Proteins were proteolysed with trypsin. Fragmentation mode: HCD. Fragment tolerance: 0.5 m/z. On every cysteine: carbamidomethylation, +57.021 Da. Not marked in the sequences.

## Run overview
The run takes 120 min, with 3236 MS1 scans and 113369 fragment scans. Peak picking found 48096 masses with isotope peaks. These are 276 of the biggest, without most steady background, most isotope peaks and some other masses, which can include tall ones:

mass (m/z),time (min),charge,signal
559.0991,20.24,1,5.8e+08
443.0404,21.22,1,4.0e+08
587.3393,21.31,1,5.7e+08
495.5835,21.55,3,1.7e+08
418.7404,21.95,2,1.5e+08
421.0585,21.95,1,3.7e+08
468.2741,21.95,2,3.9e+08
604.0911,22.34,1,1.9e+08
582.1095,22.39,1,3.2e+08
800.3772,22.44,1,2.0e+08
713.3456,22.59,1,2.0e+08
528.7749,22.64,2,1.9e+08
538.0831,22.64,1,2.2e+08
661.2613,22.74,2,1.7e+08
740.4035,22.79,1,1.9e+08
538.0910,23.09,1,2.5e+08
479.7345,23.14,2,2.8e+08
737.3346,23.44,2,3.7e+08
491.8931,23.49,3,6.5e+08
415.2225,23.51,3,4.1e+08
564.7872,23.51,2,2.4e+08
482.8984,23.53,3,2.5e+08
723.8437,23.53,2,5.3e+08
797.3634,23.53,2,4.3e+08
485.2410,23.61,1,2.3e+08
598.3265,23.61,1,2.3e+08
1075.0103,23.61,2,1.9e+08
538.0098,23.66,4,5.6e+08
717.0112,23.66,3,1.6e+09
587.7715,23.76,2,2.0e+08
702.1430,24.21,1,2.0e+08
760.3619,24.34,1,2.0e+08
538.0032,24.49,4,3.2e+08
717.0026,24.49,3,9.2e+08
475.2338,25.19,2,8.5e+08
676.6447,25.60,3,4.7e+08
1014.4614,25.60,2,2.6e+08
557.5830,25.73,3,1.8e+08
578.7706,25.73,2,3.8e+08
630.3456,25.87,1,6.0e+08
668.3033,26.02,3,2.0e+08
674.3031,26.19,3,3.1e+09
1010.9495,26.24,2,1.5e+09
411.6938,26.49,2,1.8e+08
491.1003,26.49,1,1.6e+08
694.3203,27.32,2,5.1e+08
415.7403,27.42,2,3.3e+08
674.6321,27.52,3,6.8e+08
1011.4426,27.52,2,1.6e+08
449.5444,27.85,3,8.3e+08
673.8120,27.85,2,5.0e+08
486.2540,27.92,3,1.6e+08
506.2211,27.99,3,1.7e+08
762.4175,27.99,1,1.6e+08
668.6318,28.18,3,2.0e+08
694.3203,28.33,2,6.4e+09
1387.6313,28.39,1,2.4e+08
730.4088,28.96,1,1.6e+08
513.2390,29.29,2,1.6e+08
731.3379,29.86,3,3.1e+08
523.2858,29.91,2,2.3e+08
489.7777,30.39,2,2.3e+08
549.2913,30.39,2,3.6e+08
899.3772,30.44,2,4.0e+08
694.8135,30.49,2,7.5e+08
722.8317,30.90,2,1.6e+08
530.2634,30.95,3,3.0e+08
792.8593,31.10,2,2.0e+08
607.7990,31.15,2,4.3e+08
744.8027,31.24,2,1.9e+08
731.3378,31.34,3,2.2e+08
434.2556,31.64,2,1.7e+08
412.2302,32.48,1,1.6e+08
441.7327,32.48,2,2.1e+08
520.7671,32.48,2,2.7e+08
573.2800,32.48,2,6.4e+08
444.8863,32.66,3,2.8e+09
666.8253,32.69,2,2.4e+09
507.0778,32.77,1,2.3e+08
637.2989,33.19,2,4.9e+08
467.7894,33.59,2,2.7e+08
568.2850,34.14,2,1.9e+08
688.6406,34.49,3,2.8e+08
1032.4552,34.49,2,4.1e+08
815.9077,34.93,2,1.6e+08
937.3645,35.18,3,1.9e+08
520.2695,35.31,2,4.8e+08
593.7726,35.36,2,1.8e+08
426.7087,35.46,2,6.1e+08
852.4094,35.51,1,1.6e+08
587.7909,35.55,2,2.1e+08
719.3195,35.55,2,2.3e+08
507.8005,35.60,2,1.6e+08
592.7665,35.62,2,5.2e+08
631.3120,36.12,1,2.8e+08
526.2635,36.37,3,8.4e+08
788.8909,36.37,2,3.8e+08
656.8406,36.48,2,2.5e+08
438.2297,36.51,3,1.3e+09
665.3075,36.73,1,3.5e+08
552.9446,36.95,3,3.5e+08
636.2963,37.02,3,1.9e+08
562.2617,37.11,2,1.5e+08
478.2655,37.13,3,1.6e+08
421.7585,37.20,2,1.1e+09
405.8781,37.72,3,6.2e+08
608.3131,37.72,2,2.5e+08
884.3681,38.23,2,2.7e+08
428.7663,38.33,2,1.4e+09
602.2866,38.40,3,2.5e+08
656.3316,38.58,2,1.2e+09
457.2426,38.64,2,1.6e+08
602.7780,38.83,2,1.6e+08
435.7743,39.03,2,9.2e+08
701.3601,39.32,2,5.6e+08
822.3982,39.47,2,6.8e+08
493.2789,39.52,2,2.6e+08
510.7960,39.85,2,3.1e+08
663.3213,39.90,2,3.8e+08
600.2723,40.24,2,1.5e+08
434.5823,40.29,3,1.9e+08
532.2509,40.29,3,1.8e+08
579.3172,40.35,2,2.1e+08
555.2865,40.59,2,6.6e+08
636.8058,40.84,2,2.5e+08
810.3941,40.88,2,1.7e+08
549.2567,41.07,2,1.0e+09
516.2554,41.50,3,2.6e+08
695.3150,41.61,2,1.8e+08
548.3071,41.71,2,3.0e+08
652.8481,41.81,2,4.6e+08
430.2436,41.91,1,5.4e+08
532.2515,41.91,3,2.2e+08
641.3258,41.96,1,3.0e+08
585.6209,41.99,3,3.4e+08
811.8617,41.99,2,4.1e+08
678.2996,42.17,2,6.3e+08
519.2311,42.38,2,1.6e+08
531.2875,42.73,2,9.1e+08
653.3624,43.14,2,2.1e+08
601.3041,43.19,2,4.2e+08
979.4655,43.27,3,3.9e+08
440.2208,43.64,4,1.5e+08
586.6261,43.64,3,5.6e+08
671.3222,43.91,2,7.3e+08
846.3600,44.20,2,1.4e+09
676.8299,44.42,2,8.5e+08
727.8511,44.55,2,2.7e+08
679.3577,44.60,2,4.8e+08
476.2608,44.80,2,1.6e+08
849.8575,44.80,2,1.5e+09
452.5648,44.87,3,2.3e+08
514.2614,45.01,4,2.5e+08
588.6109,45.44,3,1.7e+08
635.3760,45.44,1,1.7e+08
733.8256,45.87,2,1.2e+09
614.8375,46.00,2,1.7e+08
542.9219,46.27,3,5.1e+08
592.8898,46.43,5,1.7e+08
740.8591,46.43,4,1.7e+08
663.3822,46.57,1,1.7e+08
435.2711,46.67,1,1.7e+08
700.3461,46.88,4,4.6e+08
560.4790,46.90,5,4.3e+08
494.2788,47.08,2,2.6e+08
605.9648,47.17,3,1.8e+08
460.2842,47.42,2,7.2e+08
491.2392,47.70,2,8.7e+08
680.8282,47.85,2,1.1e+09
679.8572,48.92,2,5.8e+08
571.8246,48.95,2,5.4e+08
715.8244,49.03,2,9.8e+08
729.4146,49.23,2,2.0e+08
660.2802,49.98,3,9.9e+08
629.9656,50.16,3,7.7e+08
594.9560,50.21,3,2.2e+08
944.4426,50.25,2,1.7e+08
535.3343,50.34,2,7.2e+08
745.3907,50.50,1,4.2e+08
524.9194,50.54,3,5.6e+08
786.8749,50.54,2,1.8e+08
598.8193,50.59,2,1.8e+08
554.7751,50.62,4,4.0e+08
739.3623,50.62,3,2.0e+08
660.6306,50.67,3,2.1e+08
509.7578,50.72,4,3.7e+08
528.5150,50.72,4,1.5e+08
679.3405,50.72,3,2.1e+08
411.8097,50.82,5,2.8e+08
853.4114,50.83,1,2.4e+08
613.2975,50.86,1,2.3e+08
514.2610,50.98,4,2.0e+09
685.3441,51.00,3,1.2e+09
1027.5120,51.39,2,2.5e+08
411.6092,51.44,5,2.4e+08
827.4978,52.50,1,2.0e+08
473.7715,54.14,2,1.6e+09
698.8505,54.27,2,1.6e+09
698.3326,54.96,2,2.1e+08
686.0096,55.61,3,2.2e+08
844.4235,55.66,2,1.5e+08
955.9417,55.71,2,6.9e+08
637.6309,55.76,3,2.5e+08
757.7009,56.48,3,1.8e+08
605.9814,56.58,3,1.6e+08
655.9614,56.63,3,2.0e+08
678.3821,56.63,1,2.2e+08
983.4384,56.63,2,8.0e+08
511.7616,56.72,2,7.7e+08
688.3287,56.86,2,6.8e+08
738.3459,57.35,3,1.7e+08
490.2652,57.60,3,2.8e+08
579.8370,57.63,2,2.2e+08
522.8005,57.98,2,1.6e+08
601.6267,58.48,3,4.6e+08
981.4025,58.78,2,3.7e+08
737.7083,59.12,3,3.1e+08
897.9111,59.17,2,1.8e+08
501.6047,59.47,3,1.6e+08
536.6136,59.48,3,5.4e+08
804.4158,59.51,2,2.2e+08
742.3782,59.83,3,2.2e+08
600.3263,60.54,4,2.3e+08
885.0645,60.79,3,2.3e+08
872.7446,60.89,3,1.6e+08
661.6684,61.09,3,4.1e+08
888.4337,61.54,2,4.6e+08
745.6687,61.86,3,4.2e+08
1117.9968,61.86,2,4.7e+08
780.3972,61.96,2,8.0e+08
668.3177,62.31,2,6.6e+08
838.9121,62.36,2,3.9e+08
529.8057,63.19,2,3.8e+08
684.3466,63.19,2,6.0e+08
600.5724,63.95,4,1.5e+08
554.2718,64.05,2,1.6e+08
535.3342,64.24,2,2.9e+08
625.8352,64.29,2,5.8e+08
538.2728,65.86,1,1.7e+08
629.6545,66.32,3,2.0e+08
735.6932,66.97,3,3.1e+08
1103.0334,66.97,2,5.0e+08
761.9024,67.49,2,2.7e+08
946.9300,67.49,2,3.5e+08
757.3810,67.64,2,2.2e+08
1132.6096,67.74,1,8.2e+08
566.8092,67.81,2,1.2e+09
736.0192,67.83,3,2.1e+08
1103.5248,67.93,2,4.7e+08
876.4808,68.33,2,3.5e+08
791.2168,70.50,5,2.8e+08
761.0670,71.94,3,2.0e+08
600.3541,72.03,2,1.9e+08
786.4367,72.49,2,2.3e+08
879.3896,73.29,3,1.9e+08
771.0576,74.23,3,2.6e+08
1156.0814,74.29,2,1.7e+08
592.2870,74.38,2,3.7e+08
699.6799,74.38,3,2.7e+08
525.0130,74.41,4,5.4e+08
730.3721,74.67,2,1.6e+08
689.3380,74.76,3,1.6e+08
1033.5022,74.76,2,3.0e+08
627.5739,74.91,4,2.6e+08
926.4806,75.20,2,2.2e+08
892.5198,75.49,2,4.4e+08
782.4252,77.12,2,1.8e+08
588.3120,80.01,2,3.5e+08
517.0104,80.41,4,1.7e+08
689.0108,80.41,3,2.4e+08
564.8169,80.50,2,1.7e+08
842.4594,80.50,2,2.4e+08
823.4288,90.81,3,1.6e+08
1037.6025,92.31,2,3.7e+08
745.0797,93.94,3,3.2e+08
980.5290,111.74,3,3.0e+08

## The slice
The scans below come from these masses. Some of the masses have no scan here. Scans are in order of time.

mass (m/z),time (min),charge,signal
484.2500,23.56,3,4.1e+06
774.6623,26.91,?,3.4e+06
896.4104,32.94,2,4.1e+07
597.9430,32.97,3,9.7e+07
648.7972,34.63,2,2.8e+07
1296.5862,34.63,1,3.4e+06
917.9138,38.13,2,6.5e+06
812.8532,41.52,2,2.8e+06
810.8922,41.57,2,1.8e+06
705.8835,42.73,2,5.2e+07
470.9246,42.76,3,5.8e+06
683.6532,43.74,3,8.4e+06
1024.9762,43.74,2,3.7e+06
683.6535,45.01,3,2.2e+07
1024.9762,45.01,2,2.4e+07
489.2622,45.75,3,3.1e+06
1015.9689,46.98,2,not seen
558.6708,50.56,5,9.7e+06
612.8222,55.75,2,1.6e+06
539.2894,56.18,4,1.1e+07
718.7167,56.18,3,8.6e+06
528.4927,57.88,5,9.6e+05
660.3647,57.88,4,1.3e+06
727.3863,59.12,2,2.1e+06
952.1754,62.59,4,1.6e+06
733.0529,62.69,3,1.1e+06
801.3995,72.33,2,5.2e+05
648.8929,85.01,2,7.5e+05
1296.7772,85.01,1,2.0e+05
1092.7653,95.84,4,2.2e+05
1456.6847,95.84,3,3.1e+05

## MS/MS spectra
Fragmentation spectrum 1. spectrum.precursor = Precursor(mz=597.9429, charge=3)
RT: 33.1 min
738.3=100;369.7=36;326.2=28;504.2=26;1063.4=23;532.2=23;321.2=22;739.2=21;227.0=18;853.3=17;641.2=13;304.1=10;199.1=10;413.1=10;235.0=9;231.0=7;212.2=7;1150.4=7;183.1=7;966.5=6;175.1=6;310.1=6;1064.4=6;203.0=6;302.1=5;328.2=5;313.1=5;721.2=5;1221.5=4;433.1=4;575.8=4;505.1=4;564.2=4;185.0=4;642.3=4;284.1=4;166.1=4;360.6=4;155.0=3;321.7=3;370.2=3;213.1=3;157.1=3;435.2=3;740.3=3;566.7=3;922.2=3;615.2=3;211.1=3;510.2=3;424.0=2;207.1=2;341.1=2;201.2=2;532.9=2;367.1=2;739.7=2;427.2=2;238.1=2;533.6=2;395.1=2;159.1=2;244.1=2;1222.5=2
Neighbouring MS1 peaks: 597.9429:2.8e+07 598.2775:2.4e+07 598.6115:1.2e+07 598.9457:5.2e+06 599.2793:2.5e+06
Best hit: GGPETEASPLDPHAEER (99%)
Annotated peaks:
ion	m/z
y(1)-H2O+	157.1
y(1)+	175.1
b(3)+	212.2
y(2)+	304.1
a(4)+	313.1
y(5)++	321.2
b(4)+	341.1
y(6)++	369.7
b(5)-H2O+	424.0
y(7)++	427.2
y(3)+	433.1
y(4)+	504.2
y(4)+ M+1	505.1
y(9)++	532.2
y(10)++	575.8
y(5)+	641.2
y(6)+	738.3
y(6)+ M+1	739.2
y(7)+	853.3
y(8)+	966.5
y(9)+	1063.4
y(9)+ M+1	1064.4
y(11)+	1221.5
y(11)+ M+1	1222.5

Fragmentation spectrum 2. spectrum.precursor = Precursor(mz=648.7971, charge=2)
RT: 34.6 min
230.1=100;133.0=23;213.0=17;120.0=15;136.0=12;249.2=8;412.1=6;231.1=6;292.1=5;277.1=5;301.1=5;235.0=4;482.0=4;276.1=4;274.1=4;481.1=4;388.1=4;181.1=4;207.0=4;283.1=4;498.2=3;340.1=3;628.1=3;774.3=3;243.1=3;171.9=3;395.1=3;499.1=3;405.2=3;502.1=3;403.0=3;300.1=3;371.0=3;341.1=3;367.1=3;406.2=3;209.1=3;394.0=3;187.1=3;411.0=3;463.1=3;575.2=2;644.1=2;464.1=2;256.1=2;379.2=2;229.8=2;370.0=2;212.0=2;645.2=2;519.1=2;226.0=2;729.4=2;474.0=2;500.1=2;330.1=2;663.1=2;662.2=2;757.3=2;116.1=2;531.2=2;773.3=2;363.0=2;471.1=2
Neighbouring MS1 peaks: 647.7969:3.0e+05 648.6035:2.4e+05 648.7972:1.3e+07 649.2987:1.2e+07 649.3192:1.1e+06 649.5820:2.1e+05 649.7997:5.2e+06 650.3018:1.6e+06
Best hit: IYQNGESFQPN (99%)
Annotated peaks:
ion	m/z
immonium F	120.0
y(1)+	133.0
immonium Y	136.0
y(2)-NH3+	213.0
y(2)+	230.1
a(2)+	249.2
b(2)+	277.1
b(3)-NH3+	388.1
b(3)+	405.2
b(4)-NH3+	502.1
b(4)+	519.1
b(7)-H2O+	774.3

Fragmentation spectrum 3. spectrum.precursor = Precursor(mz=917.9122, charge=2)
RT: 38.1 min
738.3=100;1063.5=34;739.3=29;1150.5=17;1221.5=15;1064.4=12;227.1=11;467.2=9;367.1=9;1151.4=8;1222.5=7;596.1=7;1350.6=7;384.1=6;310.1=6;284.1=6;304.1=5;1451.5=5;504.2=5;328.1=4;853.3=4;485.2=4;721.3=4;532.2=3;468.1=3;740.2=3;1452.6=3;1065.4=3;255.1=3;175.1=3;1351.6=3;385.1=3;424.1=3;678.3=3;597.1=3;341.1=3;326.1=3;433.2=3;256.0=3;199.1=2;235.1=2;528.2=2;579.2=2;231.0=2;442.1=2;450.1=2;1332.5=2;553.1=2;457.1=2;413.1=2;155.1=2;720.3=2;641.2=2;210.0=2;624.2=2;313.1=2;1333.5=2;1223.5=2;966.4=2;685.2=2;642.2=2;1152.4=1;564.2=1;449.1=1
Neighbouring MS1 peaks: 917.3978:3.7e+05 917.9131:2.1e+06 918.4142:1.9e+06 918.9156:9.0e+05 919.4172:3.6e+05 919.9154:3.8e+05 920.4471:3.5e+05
Relative to scan 1, this peptide measures about 43.00 Da heavier. Recurring here: that scan's y(3)+, y(4)+, y(5)+, y(6)+, y(7)+, y(9)+, y(9)++ and y(11)+. Moved by the same mass: scan 1's b(3)+ to 255.1, b(4)+ to 384.1.
Best hit: (+43.01)-GGPETEASPLDPHAEER (85%)
Annotated peaks:
ion	m/z
y(1)+	175.1
a(3)+	227.1
b(3)+	255.1
y(2)+	304.1
b(4)-NH3+	367.1
b(4)+	384.1
y(3)+	433.2
a(5)+	457.1
b(5)-H2O+	467.2
b(5)+	485.2
y(4)+	504.2
y(9)++	532.2
b(6)-H2O+	596.1
y(5)-NH3+	624.2
y(5)+	641.2
b(7)+	685.2
y(6)-H2O+	720.3
y(6)-NH3+	721.3
y(6)+	738.3
y(6)+ M+1	739.3
y(7)+	853.3
y(9)+	1063.5
y(9)+ M+1	1064.4
y(10)+	1150.5
y(10)+ M+1	1151.4
y(11)+	1221.5
y(11)+ M+1	1222.5
y(12)-H2O+	1332.5
y(12)+	1350.6
y(12)+ M+1	1351.6
y(13)+	1451.5
y(13)+ M+1	1452.6

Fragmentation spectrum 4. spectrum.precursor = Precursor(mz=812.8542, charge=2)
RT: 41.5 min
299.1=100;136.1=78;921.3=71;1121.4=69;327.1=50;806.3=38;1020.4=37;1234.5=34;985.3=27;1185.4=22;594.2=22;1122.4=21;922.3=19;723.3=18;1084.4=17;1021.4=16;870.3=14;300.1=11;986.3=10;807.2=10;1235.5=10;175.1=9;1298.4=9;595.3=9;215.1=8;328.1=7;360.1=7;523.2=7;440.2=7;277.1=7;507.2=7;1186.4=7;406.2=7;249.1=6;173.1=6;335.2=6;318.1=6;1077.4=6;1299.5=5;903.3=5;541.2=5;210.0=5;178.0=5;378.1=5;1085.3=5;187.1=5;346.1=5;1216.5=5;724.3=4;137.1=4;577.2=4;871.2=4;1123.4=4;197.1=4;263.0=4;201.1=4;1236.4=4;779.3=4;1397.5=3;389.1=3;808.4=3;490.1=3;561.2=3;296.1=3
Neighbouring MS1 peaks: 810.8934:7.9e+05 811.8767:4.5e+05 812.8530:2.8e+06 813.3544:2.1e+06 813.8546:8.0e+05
Best hit: YYLTVDM(+15.99)ESTACR (99%)
Annotated peaks:
ion	m/z
y(1)+	175.1
a(2)+	299.1
y(2)-NH3+	318.1
b(2)+	327.1
y(2)+	335.2
y(3)-NH3+	389.1
y(3)+	406.2
b(3)+	440.2
y(4)-NH3+	490.1
y(4)+	507.2
b(4)-H2O+	523.2
b(4)+	541.2
y(5)-NH3+	577.2
y(5)+	594.2
y(5)+ M+1	595.3
y(6)+	723.3
y(6)+ M+1	724.3
y(7)+	870.3
y(7)+ M+1	871.2
y(8)+	985.3
y(8)+ M+1	986.3
y(9)+	1084.4
y(9)+ M+1	1085.3
y(10)+	1185.4
y(10)+ M+1	1186.4
y(11)+	1298.4
y(11)+ M+1	1299.5

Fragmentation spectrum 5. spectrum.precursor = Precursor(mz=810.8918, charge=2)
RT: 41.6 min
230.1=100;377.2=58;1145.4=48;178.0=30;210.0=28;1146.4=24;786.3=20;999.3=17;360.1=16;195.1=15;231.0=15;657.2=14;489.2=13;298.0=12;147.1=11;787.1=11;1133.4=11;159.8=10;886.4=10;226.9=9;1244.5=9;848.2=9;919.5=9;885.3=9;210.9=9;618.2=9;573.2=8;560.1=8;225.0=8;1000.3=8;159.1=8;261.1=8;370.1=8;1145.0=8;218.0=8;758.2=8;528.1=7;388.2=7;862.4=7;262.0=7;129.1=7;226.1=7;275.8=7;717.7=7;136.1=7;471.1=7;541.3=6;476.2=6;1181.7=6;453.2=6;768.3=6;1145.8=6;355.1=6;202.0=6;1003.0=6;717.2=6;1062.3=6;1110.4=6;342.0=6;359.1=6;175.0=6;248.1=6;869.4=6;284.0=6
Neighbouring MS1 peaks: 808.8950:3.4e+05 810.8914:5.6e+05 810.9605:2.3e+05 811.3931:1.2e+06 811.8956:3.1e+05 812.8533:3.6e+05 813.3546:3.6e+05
Best hit: TQFVPEATEEEVNK (99%)
Annotated peaks:
ion	m/z
y(1)-H2O+	129.1
y(1)+	147.1
a(2)+	202.0
b(2)+	230.1
y(2)+	261.1
b(3)-H2O+	359.1
y(3)+ or b(3)-NH3+	360.1
b(3)+	377.2
y(4)-H2O+	471.1
b(4)+	476.2
y(4)+	489.2
b(5)+	573.2
y(5)+	618.2
y(7)+	848.2
y(8)+	919.5
y(10)+	1145.4
y(11)+ or b(11)-NH3+	1244.5

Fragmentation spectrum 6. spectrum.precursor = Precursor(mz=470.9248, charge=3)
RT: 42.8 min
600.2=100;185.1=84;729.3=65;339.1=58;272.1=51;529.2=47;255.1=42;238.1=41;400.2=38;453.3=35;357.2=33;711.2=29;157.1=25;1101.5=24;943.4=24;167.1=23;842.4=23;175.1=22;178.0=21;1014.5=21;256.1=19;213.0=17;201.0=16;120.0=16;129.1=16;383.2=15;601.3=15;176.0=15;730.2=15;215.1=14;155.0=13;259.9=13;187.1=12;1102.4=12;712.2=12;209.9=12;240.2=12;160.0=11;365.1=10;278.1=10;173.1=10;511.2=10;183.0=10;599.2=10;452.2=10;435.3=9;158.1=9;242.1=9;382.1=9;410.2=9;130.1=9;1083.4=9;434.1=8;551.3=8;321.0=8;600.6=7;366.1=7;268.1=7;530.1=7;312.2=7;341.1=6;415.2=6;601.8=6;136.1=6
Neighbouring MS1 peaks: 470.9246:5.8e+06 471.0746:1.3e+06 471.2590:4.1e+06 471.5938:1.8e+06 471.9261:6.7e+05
Best hit: VLPSATLEAEQPR (99%)
Annotated peaks:
ion	m/z
y(1)-H2O+	157.1
y(1)+	175.1
a(2)+	185.1
b(2)+	213.0
y(2)-NH3+	255.1
y(2)+	272.1
y(6)++	365.1
y(3)-H2O+	382.1
y(3)-NH3+	383.2
y(3)+	400.2
y(4)-H2O+	511.2
y(4)+	529.2
y(4)+ M+1	530.1
y(5)+	600.2
y(6)+	729.3
y(6)+ M+1	730.2
y(7)+	842.4
y(8)+	943.4
y(9)+	1014.5
y(10)+	1101.5
y(10)+ M+1	1102.4

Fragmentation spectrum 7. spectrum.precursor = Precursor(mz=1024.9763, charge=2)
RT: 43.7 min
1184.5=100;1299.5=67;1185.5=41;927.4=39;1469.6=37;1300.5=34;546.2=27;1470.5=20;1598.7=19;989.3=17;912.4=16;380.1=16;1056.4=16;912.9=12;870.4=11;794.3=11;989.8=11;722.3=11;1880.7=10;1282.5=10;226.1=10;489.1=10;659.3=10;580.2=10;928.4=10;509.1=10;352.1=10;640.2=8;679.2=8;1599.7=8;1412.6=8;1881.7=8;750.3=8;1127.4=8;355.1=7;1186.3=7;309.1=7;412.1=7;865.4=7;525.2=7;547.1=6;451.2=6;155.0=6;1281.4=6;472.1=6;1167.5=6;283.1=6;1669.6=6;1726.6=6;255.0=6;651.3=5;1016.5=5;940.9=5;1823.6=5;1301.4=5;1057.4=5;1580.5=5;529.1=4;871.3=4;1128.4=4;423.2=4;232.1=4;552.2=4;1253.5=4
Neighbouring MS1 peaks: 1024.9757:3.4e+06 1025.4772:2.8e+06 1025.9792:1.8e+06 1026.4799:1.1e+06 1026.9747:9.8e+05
Best hit: APGPGAEGLDGAEGPNLGPCGR (99%)
Annotated peaks:
ion	m/z
b(3)+	226.1
y(2)+	232.1
a(5)+	352.1
b(5)+	380.1
a(6)+	423.2
b(6)+	451.2
y(4)-NH3+	472.1
y(4)+	489.1
y(5)-NH3+	529.1
y(5)+	546.2
y(5)+ M+1	547.1
a(7)+	552.2
b(7)+	580.2
y(6)+	659.3
a(9)+	722.3
b(9)+	750.3
b(10)+	865.4
y(8)+	870.4
y(8)+ M+1	871.3
y(19)++	912.4
y(9)+	927.4
y(9)+ M+1	928.4
y(20)++	940.9
y(21)++	989.3
y(10)+	1056.4
y(10)+ M+1	1057.4
y(11)+	1127.4
y(11)+ M+1	1128.4
y(12)-NH3+	1167.5
y(12)+	1184.5
y(12)+ M+1	1185.5
y(13)-H2O+	1281.4
y(13)-NH3+	1282.5
y(13)+	1299.5
y(13)+ M+1	1300.5
y(14)+	1412.6
y(15)+	1469.6
y(15)+ M+1	1470.5
y(16)-H2O+	1580.5
y(16)+	1598.7
y(16)+ M+1	1599.7
y(17)+	1669.6
y(18)+	1726.6
y(20)+	1880.7
y(20)+ M+1	1881.7

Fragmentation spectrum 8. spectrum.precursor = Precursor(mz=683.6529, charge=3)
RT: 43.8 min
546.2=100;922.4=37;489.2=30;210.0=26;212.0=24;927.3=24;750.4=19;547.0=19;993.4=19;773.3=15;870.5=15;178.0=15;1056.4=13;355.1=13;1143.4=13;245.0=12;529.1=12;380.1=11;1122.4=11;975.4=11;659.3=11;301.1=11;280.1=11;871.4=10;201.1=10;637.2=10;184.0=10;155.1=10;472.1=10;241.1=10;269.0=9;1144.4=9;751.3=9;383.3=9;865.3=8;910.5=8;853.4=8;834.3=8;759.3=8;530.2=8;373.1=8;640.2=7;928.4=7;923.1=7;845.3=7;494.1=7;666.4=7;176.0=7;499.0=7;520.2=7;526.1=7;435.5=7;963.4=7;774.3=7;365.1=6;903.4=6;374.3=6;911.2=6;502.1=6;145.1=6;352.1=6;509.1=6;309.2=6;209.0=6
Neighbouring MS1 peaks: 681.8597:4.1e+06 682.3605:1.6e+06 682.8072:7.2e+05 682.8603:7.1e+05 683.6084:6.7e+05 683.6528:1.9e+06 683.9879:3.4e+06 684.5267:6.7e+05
Same neutral mass as scan 7, in a different charge state and at about the same time. Recurring here: scan 7's b(9)+, b(10)+, y(4)+, y(5)+, y(6)+, y(8)+, y(9)+ and y(10)+.
Best hit: APGPGAEGLDGAEGPNLGPCGR (99%)
Annotated peaks:
ion	m/z
a(5)+	352.1
b(5)+	380.1
y(4)-NH3+	472.1
y(4)+	489.2
y(5)-NH3+ or y(10)++	529.1
y(5)+	546.2
y(5)+ M+1	547.0
b(8)+	637.2
y(6)+	659.3
b(9)+	750.4
b(9)+ M+1	751.3
y(7)+	773.3
y(7)+ M+1	774.3
y(8)-NH3+	853.4
b(10)+	865.3
y(8)+	870.5
y(8)+ M+1	871.4
y(19)-H2O++	903.4
b(11)+	922.4
y(9)+	927.3
y(9)+ M+1	928.4
b(12)+	993.4
y(10)+	1056.4
b(13)+	1122.4

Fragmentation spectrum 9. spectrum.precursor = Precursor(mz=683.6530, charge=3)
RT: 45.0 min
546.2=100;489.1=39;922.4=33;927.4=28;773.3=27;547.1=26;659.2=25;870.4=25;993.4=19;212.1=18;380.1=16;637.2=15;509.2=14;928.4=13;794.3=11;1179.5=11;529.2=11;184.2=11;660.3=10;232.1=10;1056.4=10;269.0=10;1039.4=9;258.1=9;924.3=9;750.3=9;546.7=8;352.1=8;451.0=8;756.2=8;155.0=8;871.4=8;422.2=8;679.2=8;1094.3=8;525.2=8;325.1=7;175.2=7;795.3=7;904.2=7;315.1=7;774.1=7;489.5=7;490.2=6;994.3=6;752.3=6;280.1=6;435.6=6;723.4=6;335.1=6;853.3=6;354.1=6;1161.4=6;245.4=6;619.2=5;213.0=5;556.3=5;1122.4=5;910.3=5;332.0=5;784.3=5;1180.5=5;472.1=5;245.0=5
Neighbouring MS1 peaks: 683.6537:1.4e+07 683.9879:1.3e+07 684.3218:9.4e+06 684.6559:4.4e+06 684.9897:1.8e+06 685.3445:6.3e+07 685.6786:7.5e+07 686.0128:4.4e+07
The same precursor as scan 8. Shared peaks include that scan's b(13)+, y(4)+, y(5)+, y(6)+, y(7)+, y(8)+, y(9)+ and y(10)+.
Best hit: APGPGAEGLDGAEGPNLGPCGR (99%)
Annotated peaks:
ion	m/z
y(1)+	175.2
y(2)+	232.1
y(4)++	245.0
b(5)+	380.1
y(8)++	435.6
y(4)-NH3+	472.1
y(4)+	489.1
y(5)-NH3+ or y(10)++	529.2
y(5)+	546.2
b(8)-H2O+	619.2
b(8)+	637.2
y(6)+	659.2
y(6)+ M+1	660.3
b(9)+	750.3
b(17)++	752.3
y(7)-NH3+	756.2
y(7)+	773.3
y(7)+ M+1	774.1
y(8)-NH3+	853.3
y(8)+	870.4
y(8)+ M+1	871.4
y(9)-NH3+	910.3
b(11)+	922.4
y(9)+	927.4
y(9)+ M+1	928.4
b(12)+	993.4
b(12)+ M+1	994.3
y(10)-NH3+	1039.4
y(10)+	1056.4
b(13)+	1122.4
b(14)+	1179.5
b(14)+ M+1	1180.5

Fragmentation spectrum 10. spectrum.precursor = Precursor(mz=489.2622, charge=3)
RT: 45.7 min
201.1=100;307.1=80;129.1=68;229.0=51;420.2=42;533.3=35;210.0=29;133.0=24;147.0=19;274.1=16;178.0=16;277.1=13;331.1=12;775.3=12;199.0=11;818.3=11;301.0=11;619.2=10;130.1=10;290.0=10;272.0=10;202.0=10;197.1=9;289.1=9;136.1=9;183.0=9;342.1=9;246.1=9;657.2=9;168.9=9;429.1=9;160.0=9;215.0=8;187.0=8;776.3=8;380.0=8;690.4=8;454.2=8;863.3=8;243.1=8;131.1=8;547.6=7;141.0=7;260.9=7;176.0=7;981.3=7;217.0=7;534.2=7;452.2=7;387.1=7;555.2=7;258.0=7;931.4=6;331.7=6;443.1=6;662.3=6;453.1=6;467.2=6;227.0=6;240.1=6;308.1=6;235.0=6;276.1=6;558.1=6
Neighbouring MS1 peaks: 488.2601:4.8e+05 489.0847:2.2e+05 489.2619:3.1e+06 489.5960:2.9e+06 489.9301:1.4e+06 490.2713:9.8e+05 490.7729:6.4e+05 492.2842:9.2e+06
Best hit: DLKKGDFELLCK (99%)
Annotated peaks:
ion	m/z
y(1)-H2O+	129.1
y(1)+	147.0
a(2)+	201.1
b(2)+	229.0
b(4)++	243.1
y(2)-H2O+	289.1
y(2)-NH3+	290.0
y(2)+	307.1
y(5)++	331.7
y(3)+	420.2
y(4)+	533.3
y(4)+ M+1	534.2
y(9)++	555.2
y(10)++	619.2
b(6)+	657.2
y(5)+	662.3
y(8)+	981.3

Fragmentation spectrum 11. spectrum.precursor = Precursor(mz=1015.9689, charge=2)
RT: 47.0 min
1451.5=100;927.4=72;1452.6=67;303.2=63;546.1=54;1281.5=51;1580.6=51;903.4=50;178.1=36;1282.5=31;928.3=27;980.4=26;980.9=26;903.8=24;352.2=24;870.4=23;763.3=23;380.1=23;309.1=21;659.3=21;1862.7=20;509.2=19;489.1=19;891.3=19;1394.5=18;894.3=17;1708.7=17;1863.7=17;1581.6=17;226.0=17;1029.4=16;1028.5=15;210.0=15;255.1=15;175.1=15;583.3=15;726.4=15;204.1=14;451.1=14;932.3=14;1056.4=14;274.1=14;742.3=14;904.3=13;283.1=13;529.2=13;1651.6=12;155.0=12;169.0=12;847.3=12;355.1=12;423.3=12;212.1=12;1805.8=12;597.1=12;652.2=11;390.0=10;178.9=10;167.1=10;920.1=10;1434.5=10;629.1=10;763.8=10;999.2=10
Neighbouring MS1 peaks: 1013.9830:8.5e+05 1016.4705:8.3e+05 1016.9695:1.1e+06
Relative to scan 8, the neutral mass is about 18.01 Da lighter. Shared peaks include that scan's b(5)+, y(4)+, y(5)+, y(6)+, y(8)+, y(9)+ and y(10)+. Moved by the same mass: scan 8's b(10)+ to 847.3, b(11)+ to 904.3.
Best hit: APGPGAEGLD(-18.01)GAEGPNLGPCGR (85%)
Annotated peaks:
ion	m/z
b(2)+	169.0
y(1)+	175.1
b(3)+	226.0
a(5)+	352.2
b(5)+	380.1
b(6)+	451.1
y(4)+	489.1
y(5)-NH3+	529.2
y(5)+	546.1
y(6)+	659.3
y(15)++	726.4
b(10)+	847.3
y(8)+	870.4
y(19)-H2O++	894.3
y(19)++	903.4
b(11)+	904.3
y(9)+	927.4
y(9)+ M+1	928.3
y(21)++	980.4
y(10)+	1056.4
y(13)+	1281.5
y(13)+ M+1	1282.5
y(14)+	1394.5
y(15)-NH3+	1434.5
y(15)+	1451.5
y(15)+ M+1	1452.6
y(16)+	1580.6
y(16)+ M+1	1581.6
y(17)+	1651.6
y(18)+	1708.7
y(19)+	1805.8
y(20)+	1862.7
y(20)+ M+1	1863.7

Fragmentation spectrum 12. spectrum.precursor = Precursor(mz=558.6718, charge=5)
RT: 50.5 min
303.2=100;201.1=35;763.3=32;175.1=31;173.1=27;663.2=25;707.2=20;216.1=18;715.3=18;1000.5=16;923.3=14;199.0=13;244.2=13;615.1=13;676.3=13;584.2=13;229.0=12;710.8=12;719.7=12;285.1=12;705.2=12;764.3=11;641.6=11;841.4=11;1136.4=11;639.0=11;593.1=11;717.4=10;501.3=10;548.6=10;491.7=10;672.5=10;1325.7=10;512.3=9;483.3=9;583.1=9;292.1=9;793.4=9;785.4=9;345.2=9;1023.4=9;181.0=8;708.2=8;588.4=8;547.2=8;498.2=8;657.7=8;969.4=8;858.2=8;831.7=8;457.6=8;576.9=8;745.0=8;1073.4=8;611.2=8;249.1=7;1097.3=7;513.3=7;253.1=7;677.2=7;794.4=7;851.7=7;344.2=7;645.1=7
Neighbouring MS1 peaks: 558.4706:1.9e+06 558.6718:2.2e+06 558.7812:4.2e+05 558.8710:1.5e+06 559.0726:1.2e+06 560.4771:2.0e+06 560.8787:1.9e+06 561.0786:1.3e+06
Best hit: unidentified

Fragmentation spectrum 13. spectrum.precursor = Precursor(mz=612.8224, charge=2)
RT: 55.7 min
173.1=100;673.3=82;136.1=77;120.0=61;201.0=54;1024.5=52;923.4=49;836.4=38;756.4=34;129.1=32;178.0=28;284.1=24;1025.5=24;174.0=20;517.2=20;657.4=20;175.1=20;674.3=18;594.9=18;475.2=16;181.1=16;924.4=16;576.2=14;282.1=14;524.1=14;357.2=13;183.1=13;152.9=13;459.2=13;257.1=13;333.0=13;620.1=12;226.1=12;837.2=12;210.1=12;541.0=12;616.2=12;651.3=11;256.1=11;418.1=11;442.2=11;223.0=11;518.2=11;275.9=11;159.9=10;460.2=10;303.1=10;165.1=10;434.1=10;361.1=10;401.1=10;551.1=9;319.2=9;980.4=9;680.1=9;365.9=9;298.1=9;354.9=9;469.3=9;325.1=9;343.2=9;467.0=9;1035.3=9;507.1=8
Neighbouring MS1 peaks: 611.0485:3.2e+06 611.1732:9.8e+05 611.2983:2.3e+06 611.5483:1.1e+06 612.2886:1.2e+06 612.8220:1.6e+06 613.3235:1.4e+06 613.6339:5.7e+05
Best hit: SLTSYGVGWVR (99%)
Annotated peaks:
ion	m/z
immonium Y	136.1
a(2)+	173.1
y(1)+	175.1
b(2)-H2O+	183.1
b(2)+	201.0
y(2)-H2O+	256.1
y(2)-NH3+	257.1
b(3)-H2O+	284.1
a(4)+	361.1
y(3)-H2O+	442.2
y(4)+	517.2
y(6)+	673.3
y(6)+ M+1	674.3
y(7)+	836.4
y(8)+	923.4
y(8)+ M+1	924.4
y(9)+	1024.5
y(9)+ M+1	1025.5

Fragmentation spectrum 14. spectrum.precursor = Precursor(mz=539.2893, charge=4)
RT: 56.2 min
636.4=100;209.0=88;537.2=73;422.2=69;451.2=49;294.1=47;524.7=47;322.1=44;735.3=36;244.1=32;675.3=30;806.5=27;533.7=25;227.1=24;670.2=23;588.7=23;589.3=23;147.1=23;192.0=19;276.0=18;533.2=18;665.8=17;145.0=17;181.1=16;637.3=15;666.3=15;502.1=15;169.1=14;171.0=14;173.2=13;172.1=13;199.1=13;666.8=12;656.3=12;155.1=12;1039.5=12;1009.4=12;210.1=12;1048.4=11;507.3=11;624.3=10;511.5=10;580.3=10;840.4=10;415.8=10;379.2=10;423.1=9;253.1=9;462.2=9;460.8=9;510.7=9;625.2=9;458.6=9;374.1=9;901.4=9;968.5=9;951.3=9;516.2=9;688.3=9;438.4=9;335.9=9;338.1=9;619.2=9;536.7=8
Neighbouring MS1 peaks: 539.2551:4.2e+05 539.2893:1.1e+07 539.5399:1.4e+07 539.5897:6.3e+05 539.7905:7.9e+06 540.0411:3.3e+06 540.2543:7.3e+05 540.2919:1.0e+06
Best hit: AHLGKPAPEFQATAVVDGAFK (99%)
Annotated peaks:
ion	m/z
y(1)+	147.1
a(2)+	181.1
b(2)+	209.0
y(2)+	294.1
b(3)+	322.1
b(7)++	338.1
b(4)+	379.2
y(4)+	422.2
y(4)+ M+1	423.1
b(9)++	451.2
b(5)+	507.3
b(10)++	524.7
y(5)+	537.2
b(11)++	588.7
y(6)-NH3+	619.2
b(12)++	624.3
y(6)+	636.4
y(6)+ M+1	637.3
b(13)-H2O++	665.8
b(7)+	675.3
y(7)+	735.3
b(9)+	901.4
b(10)+	1048.4

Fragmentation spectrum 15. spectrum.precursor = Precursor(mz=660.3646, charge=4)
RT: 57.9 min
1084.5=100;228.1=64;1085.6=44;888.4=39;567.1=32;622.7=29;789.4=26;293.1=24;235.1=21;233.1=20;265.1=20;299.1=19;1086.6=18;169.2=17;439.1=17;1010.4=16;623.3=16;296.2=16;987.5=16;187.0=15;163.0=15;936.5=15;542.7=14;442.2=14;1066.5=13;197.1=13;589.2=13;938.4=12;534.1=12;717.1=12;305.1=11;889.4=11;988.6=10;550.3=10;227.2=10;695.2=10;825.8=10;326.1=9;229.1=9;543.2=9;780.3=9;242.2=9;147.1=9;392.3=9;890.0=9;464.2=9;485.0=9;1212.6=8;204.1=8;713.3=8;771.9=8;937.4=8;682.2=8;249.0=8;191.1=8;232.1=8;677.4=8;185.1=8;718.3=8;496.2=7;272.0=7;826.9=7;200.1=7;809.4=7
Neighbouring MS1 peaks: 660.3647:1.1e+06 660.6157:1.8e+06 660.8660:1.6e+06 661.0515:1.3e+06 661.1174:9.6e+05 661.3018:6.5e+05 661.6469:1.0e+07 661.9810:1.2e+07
Best hit: GGLVYEAGLKPNNLKPVVAEFHGTK (99%)
Annotated peaks:
ion	m/z
y(1)+	147.1
a(3)+	200.1
b(3)+	228.1
a(4)+	299.1
y(3)+	305.1
y(4)+	442.2
b(11)++ or y(10)++	543.2
y(5)+	589.2
y(20)+++	717.1
y(7)+	789.4
y(8)+	888.4
y(8)+ M+1	889.4
y(16)++	890.0
y(9)+	987.5
y(19)++	1010.4
y(10)+	1084.5
y(11)+	1212.6

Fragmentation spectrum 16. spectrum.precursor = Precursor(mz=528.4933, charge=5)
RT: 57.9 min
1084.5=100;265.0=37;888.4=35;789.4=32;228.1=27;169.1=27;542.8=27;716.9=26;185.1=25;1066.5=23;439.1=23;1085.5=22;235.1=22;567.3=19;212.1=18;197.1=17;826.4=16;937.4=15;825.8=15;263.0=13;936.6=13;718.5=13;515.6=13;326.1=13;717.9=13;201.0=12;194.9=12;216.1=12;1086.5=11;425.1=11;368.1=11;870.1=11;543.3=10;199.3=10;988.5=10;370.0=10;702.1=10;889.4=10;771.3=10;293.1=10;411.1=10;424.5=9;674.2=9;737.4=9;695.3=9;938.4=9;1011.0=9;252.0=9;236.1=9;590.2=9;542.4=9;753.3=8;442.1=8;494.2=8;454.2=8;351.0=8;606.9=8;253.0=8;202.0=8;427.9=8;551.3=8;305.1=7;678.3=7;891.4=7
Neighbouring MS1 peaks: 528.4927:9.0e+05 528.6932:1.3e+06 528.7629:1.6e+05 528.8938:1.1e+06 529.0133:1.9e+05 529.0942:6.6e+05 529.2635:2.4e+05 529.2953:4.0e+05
The same neutral mass as scan 15, at another charge and at about the same time. Shared peaks include that scan's b(3)+, y(3)+, y(4)+, y(7)+, y(8)+ and y(10)+.
Best hit: GGLVYEAGLKPNNLKPVVAEFHGTK (99%)
Annotated peaks:
ion	m/z
b(3)+	228.1
y(3)+	305.1
y(4)-NH3+	425.1
y(4)+	442.1
y(9)++	494.2
y(11)++	606.9
y(19)+++	674.2
y(6)+	718.5
y(7)-H2O+ or y(21)+++	771.3
y(7)+	789.4
b(16)++ or y(15)++	826.4
y(8)+	888.4
y(8)+ M+1	889.4
b(10)+	988.5
y(19)++	1011.0
y(10)+	1084.5

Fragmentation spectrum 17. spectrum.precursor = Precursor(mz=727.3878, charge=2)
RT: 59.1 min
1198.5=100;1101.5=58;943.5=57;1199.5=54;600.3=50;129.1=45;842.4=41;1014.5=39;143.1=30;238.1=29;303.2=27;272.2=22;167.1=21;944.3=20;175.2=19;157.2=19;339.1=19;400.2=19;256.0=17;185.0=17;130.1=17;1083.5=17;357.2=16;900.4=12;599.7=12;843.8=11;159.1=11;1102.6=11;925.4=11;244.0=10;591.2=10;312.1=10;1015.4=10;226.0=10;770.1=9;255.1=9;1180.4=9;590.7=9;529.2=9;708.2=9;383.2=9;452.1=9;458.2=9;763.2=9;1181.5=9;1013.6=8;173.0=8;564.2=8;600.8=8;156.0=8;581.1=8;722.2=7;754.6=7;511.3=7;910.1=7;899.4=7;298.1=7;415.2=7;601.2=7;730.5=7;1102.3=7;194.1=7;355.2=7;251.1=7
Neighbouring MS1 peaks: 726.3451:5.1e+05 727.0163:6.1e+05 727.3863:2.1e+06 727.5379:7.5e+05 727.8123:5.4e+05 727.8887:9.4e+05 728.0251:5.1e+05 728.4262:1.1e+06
Against scan 6, the neutral mass is about 43.01 Da heavier. Recurring here: that scan's y(2)+, y(3)+, y(4)+, y(5)+, y(7)+, y(8)+, y(9)+ and y(10)+. Moved by the same mass: that scan's b(2)+ to 256.0.
Best hit: (+43.01)-VLPSATLEAEQPR (85%)
Annotated peaks:
ion	m/z
b(1)+	143.1
y(1)-H2O+	157.2
y(1)+	175.2
b(2)-H2O+	238.1
y(2)-NH3+	255.1
b(2)+	256.0
y(2)+	272.2
y(3)-NH3+	383.2
y(3)+	400.2
y(4)+	529.2
y(11)++	599.7
y(5)+	600.3
y(7)+	842.4
b(9)+ or y(8)-H2O+	925.4
y(8)+	943.5
y(8)+ M+1	944.3
y(9)+	1014.5
y(9)+ M+1	1015.4
y(10)-H2O+	1083.5
y(10)+	1101.5
y(10)+ M+1	1102.3
y(11)+	1198.5
y(11)+ M+1	1199.5

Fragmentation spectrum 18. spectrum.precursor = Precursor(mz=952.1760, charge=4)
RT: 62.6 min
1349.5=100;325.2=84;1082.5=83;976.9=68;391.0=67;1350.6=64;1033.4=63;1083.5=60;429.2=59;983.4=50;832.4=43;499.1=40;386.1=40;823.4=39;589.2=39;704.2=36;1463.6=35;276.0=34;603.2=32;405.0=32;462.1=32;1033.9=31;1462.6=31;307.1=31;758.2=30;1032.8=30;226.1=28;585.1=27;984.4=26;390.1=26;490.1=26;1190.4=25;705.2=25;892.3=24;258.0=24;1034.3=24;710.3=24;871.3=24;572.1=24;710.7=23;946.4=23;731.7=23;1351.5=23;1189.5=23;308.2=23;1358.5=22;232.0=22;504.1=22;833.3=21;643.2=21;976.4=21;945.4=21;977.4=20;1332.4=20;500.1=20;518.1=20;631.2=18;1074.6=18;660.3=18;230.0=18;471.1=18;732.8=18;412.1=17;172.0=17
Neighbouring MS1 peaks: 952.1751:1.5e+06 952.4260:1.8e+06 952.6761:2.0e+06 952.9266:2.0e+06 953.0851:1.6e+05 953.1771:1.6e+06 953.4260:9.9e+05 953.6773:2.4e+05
Best hit: KPVPCQICVCDNGNVLCDDVICDELKDCPNAK (99%)
Annotated peaks:
ion	m/z
b(2)+	226.1
b(3)-H2O+	307.1
b(3)+	325.2
y(4)-NH3+ or b(7)++	412.1
y(4)+	429.2
y(5)-NH3+	572.1
y(5)+	589.2
y(6)+	704.2
b(6)+	710.3
y(12)++	731.7
b(7)+	823.4
y(7)+	832.4
y(7)+ M+1	833.3
b(15)++	871.3
y(8)+	945.4
y(16)++	976.9
b(8)+	983.4
b(8)+ M+1	984.4
y(17)++	1033.4
y(9)+	1074.6
b(9)+ or y(18)++	1082.5
y(10)+	1189.5
y(11)-NH3+	1332.4
y(11)+	1349.5
y(11)+ M+1	1350.6
y(12)+	1462.6
y(12)+ M+1	1463.6

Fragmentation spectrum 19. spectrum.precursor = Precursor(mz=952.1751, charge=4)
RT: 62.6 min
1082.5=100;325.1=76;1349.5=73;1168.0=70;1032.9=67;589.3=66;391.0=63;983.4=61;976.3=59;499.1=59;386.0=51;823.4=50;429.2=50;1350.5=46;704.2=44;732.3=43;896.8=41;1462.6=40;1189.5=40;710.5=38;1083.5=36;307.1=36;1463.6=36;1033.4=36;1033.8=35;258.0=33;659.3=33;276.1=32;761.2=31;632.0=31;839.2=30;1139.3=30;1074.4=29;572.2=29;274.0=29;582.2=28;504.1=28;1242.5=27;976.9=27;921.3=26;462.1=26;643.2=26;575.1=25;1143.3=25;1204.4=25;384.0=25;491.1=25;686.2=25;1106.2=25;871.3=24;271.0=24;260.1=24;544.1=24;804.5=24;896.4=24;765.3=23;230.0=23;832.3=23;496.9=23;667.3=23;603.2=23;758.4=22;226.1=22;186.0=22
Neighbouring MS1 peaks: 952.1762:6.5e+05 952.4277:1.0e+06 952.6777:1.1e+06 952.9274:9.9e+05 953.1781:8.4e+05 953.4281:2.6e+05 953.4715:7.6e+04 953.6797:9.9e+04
The same precursor as scan 18 and at about the same time. The peaks in common include scan 18's y(4)+, y(5)+, y(6)+, y(7)+, y(9)+, y(10)+, y(11)+ and y(12)+.
Best hit: KPVPCQICVCDNGNVLCDDVICDELKDCPNAK (99%)
Annotated peaks:
ion	m/z
b(2)+	226.1
b(3)+	325.1
y(4)+	429.2
y(5)-NH3+	572.2
b(5)+	582.2
y(5)+	589.3
y(6)-H2O+	686.2
y(6)+	704.2
b(13)++	765.3
b(7)+	823.4
y(7)+	832.3
b(15)++	871.3
y(15)++	896.4
y(16)++	976.3
b(8)+	983.4
y(17)++	1032.9
y(9)+	1074.4
b(9)+ or y(18)++	1082.5
y(19)++	1139.3
y(20)++	1168.0
y(10)+	1189.5
b(10)+	1242.5
y(11)+	1349.5
y(11)+ M+1	1350.5
y(12)+	1462.6
y(12)+ M+1	1463.6

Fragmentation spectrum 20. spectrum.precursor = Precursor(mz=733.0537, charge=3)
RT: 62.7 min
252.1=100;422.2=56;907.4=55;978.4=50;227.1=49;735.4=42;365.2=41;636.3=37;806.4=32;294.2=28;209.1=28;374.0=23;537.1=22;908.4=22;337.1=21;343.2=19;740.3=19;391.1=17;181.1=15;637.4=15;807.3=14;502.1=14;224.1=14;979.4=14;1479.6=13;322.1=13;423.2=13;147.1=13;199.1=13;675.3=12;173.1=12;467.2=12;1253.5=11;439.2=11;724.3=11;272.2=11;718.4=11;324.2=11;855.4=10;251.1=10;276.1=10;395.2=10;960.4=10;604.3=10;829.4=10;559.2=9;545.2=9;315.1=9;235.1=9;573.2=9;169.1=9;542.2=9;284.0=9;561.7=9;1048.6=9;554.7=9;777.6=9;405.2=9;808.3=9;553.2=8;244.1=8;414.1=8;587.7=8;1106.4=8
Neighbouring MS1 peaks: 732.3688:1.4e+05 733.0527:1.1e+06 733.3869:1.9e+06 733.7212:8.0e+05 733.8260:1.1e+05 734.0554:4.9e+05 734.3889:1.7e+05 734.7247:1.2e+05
Best hit: (+43.01)-AHLGKPAPEFQATAVVDGAFK (40%)
Annotated peaks:
ion	m/z
y(1)+	147.1
a(2)+	224.1
b(2)+	252.1
y(2)-H2O+ or b(5)++	276.1
y(2)+	294.2
b(6)++	324.2
a(3)+	337.1
y(3)+	365.2
y(4)-NH3+ or b(4)-NH3+	405.2
y(4)+ or b(4)+	422.2
y(5)+	537.1
y(6)+	636.3
y(6)+ M+1	637.4
b(7)+	718.4
y(7)+	735.4
y(14)++	740.3
y(8)+	806.4
y(8)+ M+1	807.3
y(9)+	907.4
y(9)+ M+1	908.4
y(10)+	978.4
y(10)+ M+1	979.4
y(11)+	1106.4
y(12)+	1253.5
y(14)+	1479.6

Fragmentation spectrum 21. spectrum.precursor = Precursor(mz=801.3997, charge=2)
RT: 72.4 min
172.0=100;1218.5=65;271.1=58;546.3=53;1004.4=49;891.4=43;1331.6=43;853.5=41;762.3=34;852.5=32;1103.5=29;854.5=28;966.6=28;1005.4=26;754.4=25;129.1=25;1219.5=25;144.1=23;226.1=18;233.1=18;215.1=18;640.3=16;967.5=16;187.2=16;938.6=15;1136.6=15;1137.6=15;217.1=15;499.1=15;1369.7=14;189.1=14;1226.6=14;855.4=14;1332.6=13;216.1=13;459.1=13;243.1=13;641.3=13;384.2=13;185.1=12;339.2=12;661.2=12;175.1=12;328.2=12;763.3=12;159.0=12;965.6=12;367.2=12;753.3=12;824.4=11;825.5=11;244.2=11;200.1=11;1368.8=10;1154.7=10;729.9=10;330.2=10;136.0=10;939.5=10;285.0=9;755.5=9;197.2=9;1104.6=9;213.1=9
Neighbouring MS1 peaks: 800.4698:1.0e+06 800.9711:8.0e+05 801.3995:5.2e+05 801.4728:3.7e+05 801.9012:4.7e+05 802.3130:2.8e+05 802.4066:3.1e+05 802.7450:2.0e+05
Best hit: (+43.01)-QVIDVLETDSHFR (90%)
Annotated peaks:
ion	m/z
a(1)+	144.1
b(1)+	172.0
y(1)+	175.1
a(2)+	243.1
b(2)+	271.1
b(3)-NH3+	367.2
b(3)+	384.2
y(3)+	459.1
b(4)+	499.1
y(4)+	546.3
y(5)+	661.2
y(6)+	762.3
y(6)+ M+1	763.3
y(7)+	891.4
y(8)+	1004.4
y(8)+ M+1	1005.4
y(9)+	1103.5
y(9)+ M+1	1104.6
y(10)+	1218.5
y(10)+ M+1	1219.5
y(11)+	1331.6
y(11)+ M+1	1332.6

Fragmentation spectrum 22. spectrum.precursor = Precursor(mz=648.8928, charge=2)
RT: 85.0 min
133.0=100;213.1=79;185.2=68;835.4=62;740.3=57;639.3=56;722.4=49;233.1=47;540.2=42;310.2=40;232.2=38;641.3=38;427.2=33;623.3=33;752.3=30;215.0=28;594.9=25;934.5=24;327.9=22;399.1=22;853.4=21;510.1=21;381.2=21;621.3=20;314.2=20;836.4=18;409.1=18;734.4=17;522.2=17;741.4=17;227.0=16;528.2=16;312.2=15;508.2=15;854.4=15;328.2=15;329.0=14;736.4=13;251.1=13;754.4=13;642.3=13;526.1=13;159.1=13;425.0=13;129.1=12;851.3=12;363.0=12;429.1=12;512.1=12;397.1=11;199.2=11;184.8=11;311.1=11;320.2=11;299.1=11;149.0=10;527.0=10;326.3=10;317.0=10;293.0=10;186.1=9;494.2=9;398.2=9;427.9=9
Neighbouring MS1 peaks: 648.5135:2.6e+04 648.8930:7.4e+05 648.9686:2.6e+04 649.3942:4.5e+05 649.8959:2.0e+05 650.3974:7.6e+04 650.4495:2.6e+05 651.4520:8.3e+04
Best hit: VLTPETVLVLVN (99%)
Annotated peaks:
ion	m/z
y(1)+	133.0
a(2)+	185.2
b(2)+	213.1
y(2)-NH3+	215.0
y(2)+	232.2
b(3)+	314.2
y(4)-NH3+	427.2
b(5)-H2O+	522.2
b(5)+	540.2
b(6)-H2O+	623.3
b(6)+	641.3
b(6)+ M+1	642.3
b(7)-H2O+	722.4
b(7)+	740.3
b(7)+ M+1	741.4
b(8)-H2O+	835.4
b(8)-H2O+ M+1	836.4
b(8)+	853.4
b(8)+ M+1	854.4
b(9)-H2O+	934.5

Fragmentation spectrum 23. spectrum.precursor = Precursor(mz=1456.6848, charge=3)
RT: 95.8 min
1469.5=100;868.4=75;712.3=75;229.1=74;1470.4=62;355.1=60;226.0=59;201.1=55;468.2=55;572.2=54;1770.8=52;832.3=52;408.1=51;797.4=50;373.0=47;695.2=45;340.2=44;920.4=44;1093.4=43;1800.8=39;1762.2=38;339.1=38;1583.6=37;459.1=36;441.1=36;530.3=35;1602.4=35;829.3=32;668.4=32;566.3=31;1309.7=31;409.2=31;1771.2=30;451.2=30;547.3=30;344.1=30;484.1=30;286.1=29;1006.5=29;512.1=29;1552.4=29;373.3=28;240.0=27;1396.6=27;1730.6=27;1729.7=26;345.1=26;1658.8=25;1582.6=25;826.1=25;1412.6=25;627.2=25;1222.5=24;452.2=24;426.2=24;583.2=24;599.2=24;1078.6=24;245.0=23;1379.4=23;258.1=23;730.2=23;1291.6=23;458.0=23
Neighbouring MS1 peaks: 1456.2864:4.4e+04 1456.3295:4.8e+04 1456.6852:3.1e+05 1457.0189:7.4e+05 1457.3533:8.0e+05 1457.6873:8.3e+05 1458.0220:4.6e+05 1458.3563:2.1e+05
Best hit: DLGSIDEVPQISLEEALSSQEVEVAFICSESSSHEDYIR (90%)
Annotated peaks:
ion	m/z
a(2)+	201.1
y(3)++	226.0
b(2)+	229.1
a(3)+	258.1
b(3)+	286.1
b(4)-H2O+	355.1
b(4)+	373.0
y(3)+	451.2
b(5)-H2O+	468.2
y(9)++	547.3
y(4)+	566.3
b(6)-H2O+	583.2
y(5)+	695.2
b(7)-H2O+	712.3
b(7)+	730.2
b(8)+	829.3
y(6)+	832.3
y(8)+	1006.5
y(9)+	1093.4
y(10)+	1222.5
y(12)+	1469.5
y(12)+ M+1	1470.4
y(13)+	1582.6
y(14)+	1729.7
y(14)+ M+1	1730.6
y(31)++	1770.8
y(15)+	1800.8

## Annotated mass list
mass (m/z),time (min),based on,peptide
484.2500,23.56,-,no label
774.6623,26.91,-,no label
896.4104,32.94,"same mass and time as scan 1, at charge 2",GGPETEASPLDPHAEER
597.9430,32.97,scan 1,GGPETEASPLDPHAEER
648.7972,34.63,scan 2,IYQNGESFQPN
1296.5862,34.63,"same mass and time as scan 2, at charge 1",IYQNGESFQPN
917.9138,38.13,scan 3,(+43.01)-GGPETEASPLDPHAEER
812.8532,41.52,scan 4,YYLTVDM(+15.99)ESTACR
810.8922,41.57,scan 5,TQFVPEATEEEVNK
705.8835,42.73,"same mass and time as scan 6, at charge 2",VLPSATLEAEQPR
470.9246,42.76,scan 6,VLPSATLEAEQPR
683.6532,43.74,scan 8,APGPGAEGLDGAEGPNLGPCGR
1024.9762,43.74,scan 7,APGPGAEGLDGAEGPNLGPCGR
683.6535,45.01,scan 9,APGPGAEGLDGAEGPNLGPCGR
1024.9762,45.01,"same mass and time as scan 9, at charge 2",APGPGAEGLDGAEGPNLGPCGR
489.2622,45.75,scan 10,DLKKGDFELLCK
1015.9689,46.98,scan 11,APGPGAEGLD(-18.01)GAEGPNLGPCGR
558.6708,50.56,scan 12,no label
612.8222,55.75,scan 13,SLTSYGVGWVR
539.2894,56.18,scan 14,AHLGKPAPEFQATAVVDGAFK
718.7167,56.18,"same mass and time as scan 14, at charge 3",AHLGKPAPEFQATAVVDGAFK
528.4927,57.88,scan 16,GGLVYEAGLKPNNLKPVVAEFHGTK
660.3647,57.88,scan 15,GGLVYEAGLKPNNLKPVVAEFHGTK
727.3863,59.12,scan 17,(+43.01)-VLPSATLEAEQPR
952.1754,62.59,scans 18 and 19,KPVPCQICVCDNGNVLCDDVICDELKDCPNAK
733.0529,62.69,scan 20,(+43.01)-AHLGKPAPEFQATAVVDGAFK (only a guess)
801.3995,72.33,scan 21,(+43.01)-QVIDVLETDSHFR
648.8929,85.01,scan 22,VLTPETVLVLVN
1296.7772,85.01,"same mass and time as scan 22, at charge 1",VLTPETVLVLVN
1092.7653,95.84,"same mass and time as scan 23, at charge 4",DLGSIDEVPQISLEEALSSQEVEVAFICSESSSHEDYIR
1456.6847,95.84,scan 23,DLGSIDEVPQISLEEALSSQEVEVAFICSESSSHEDYIR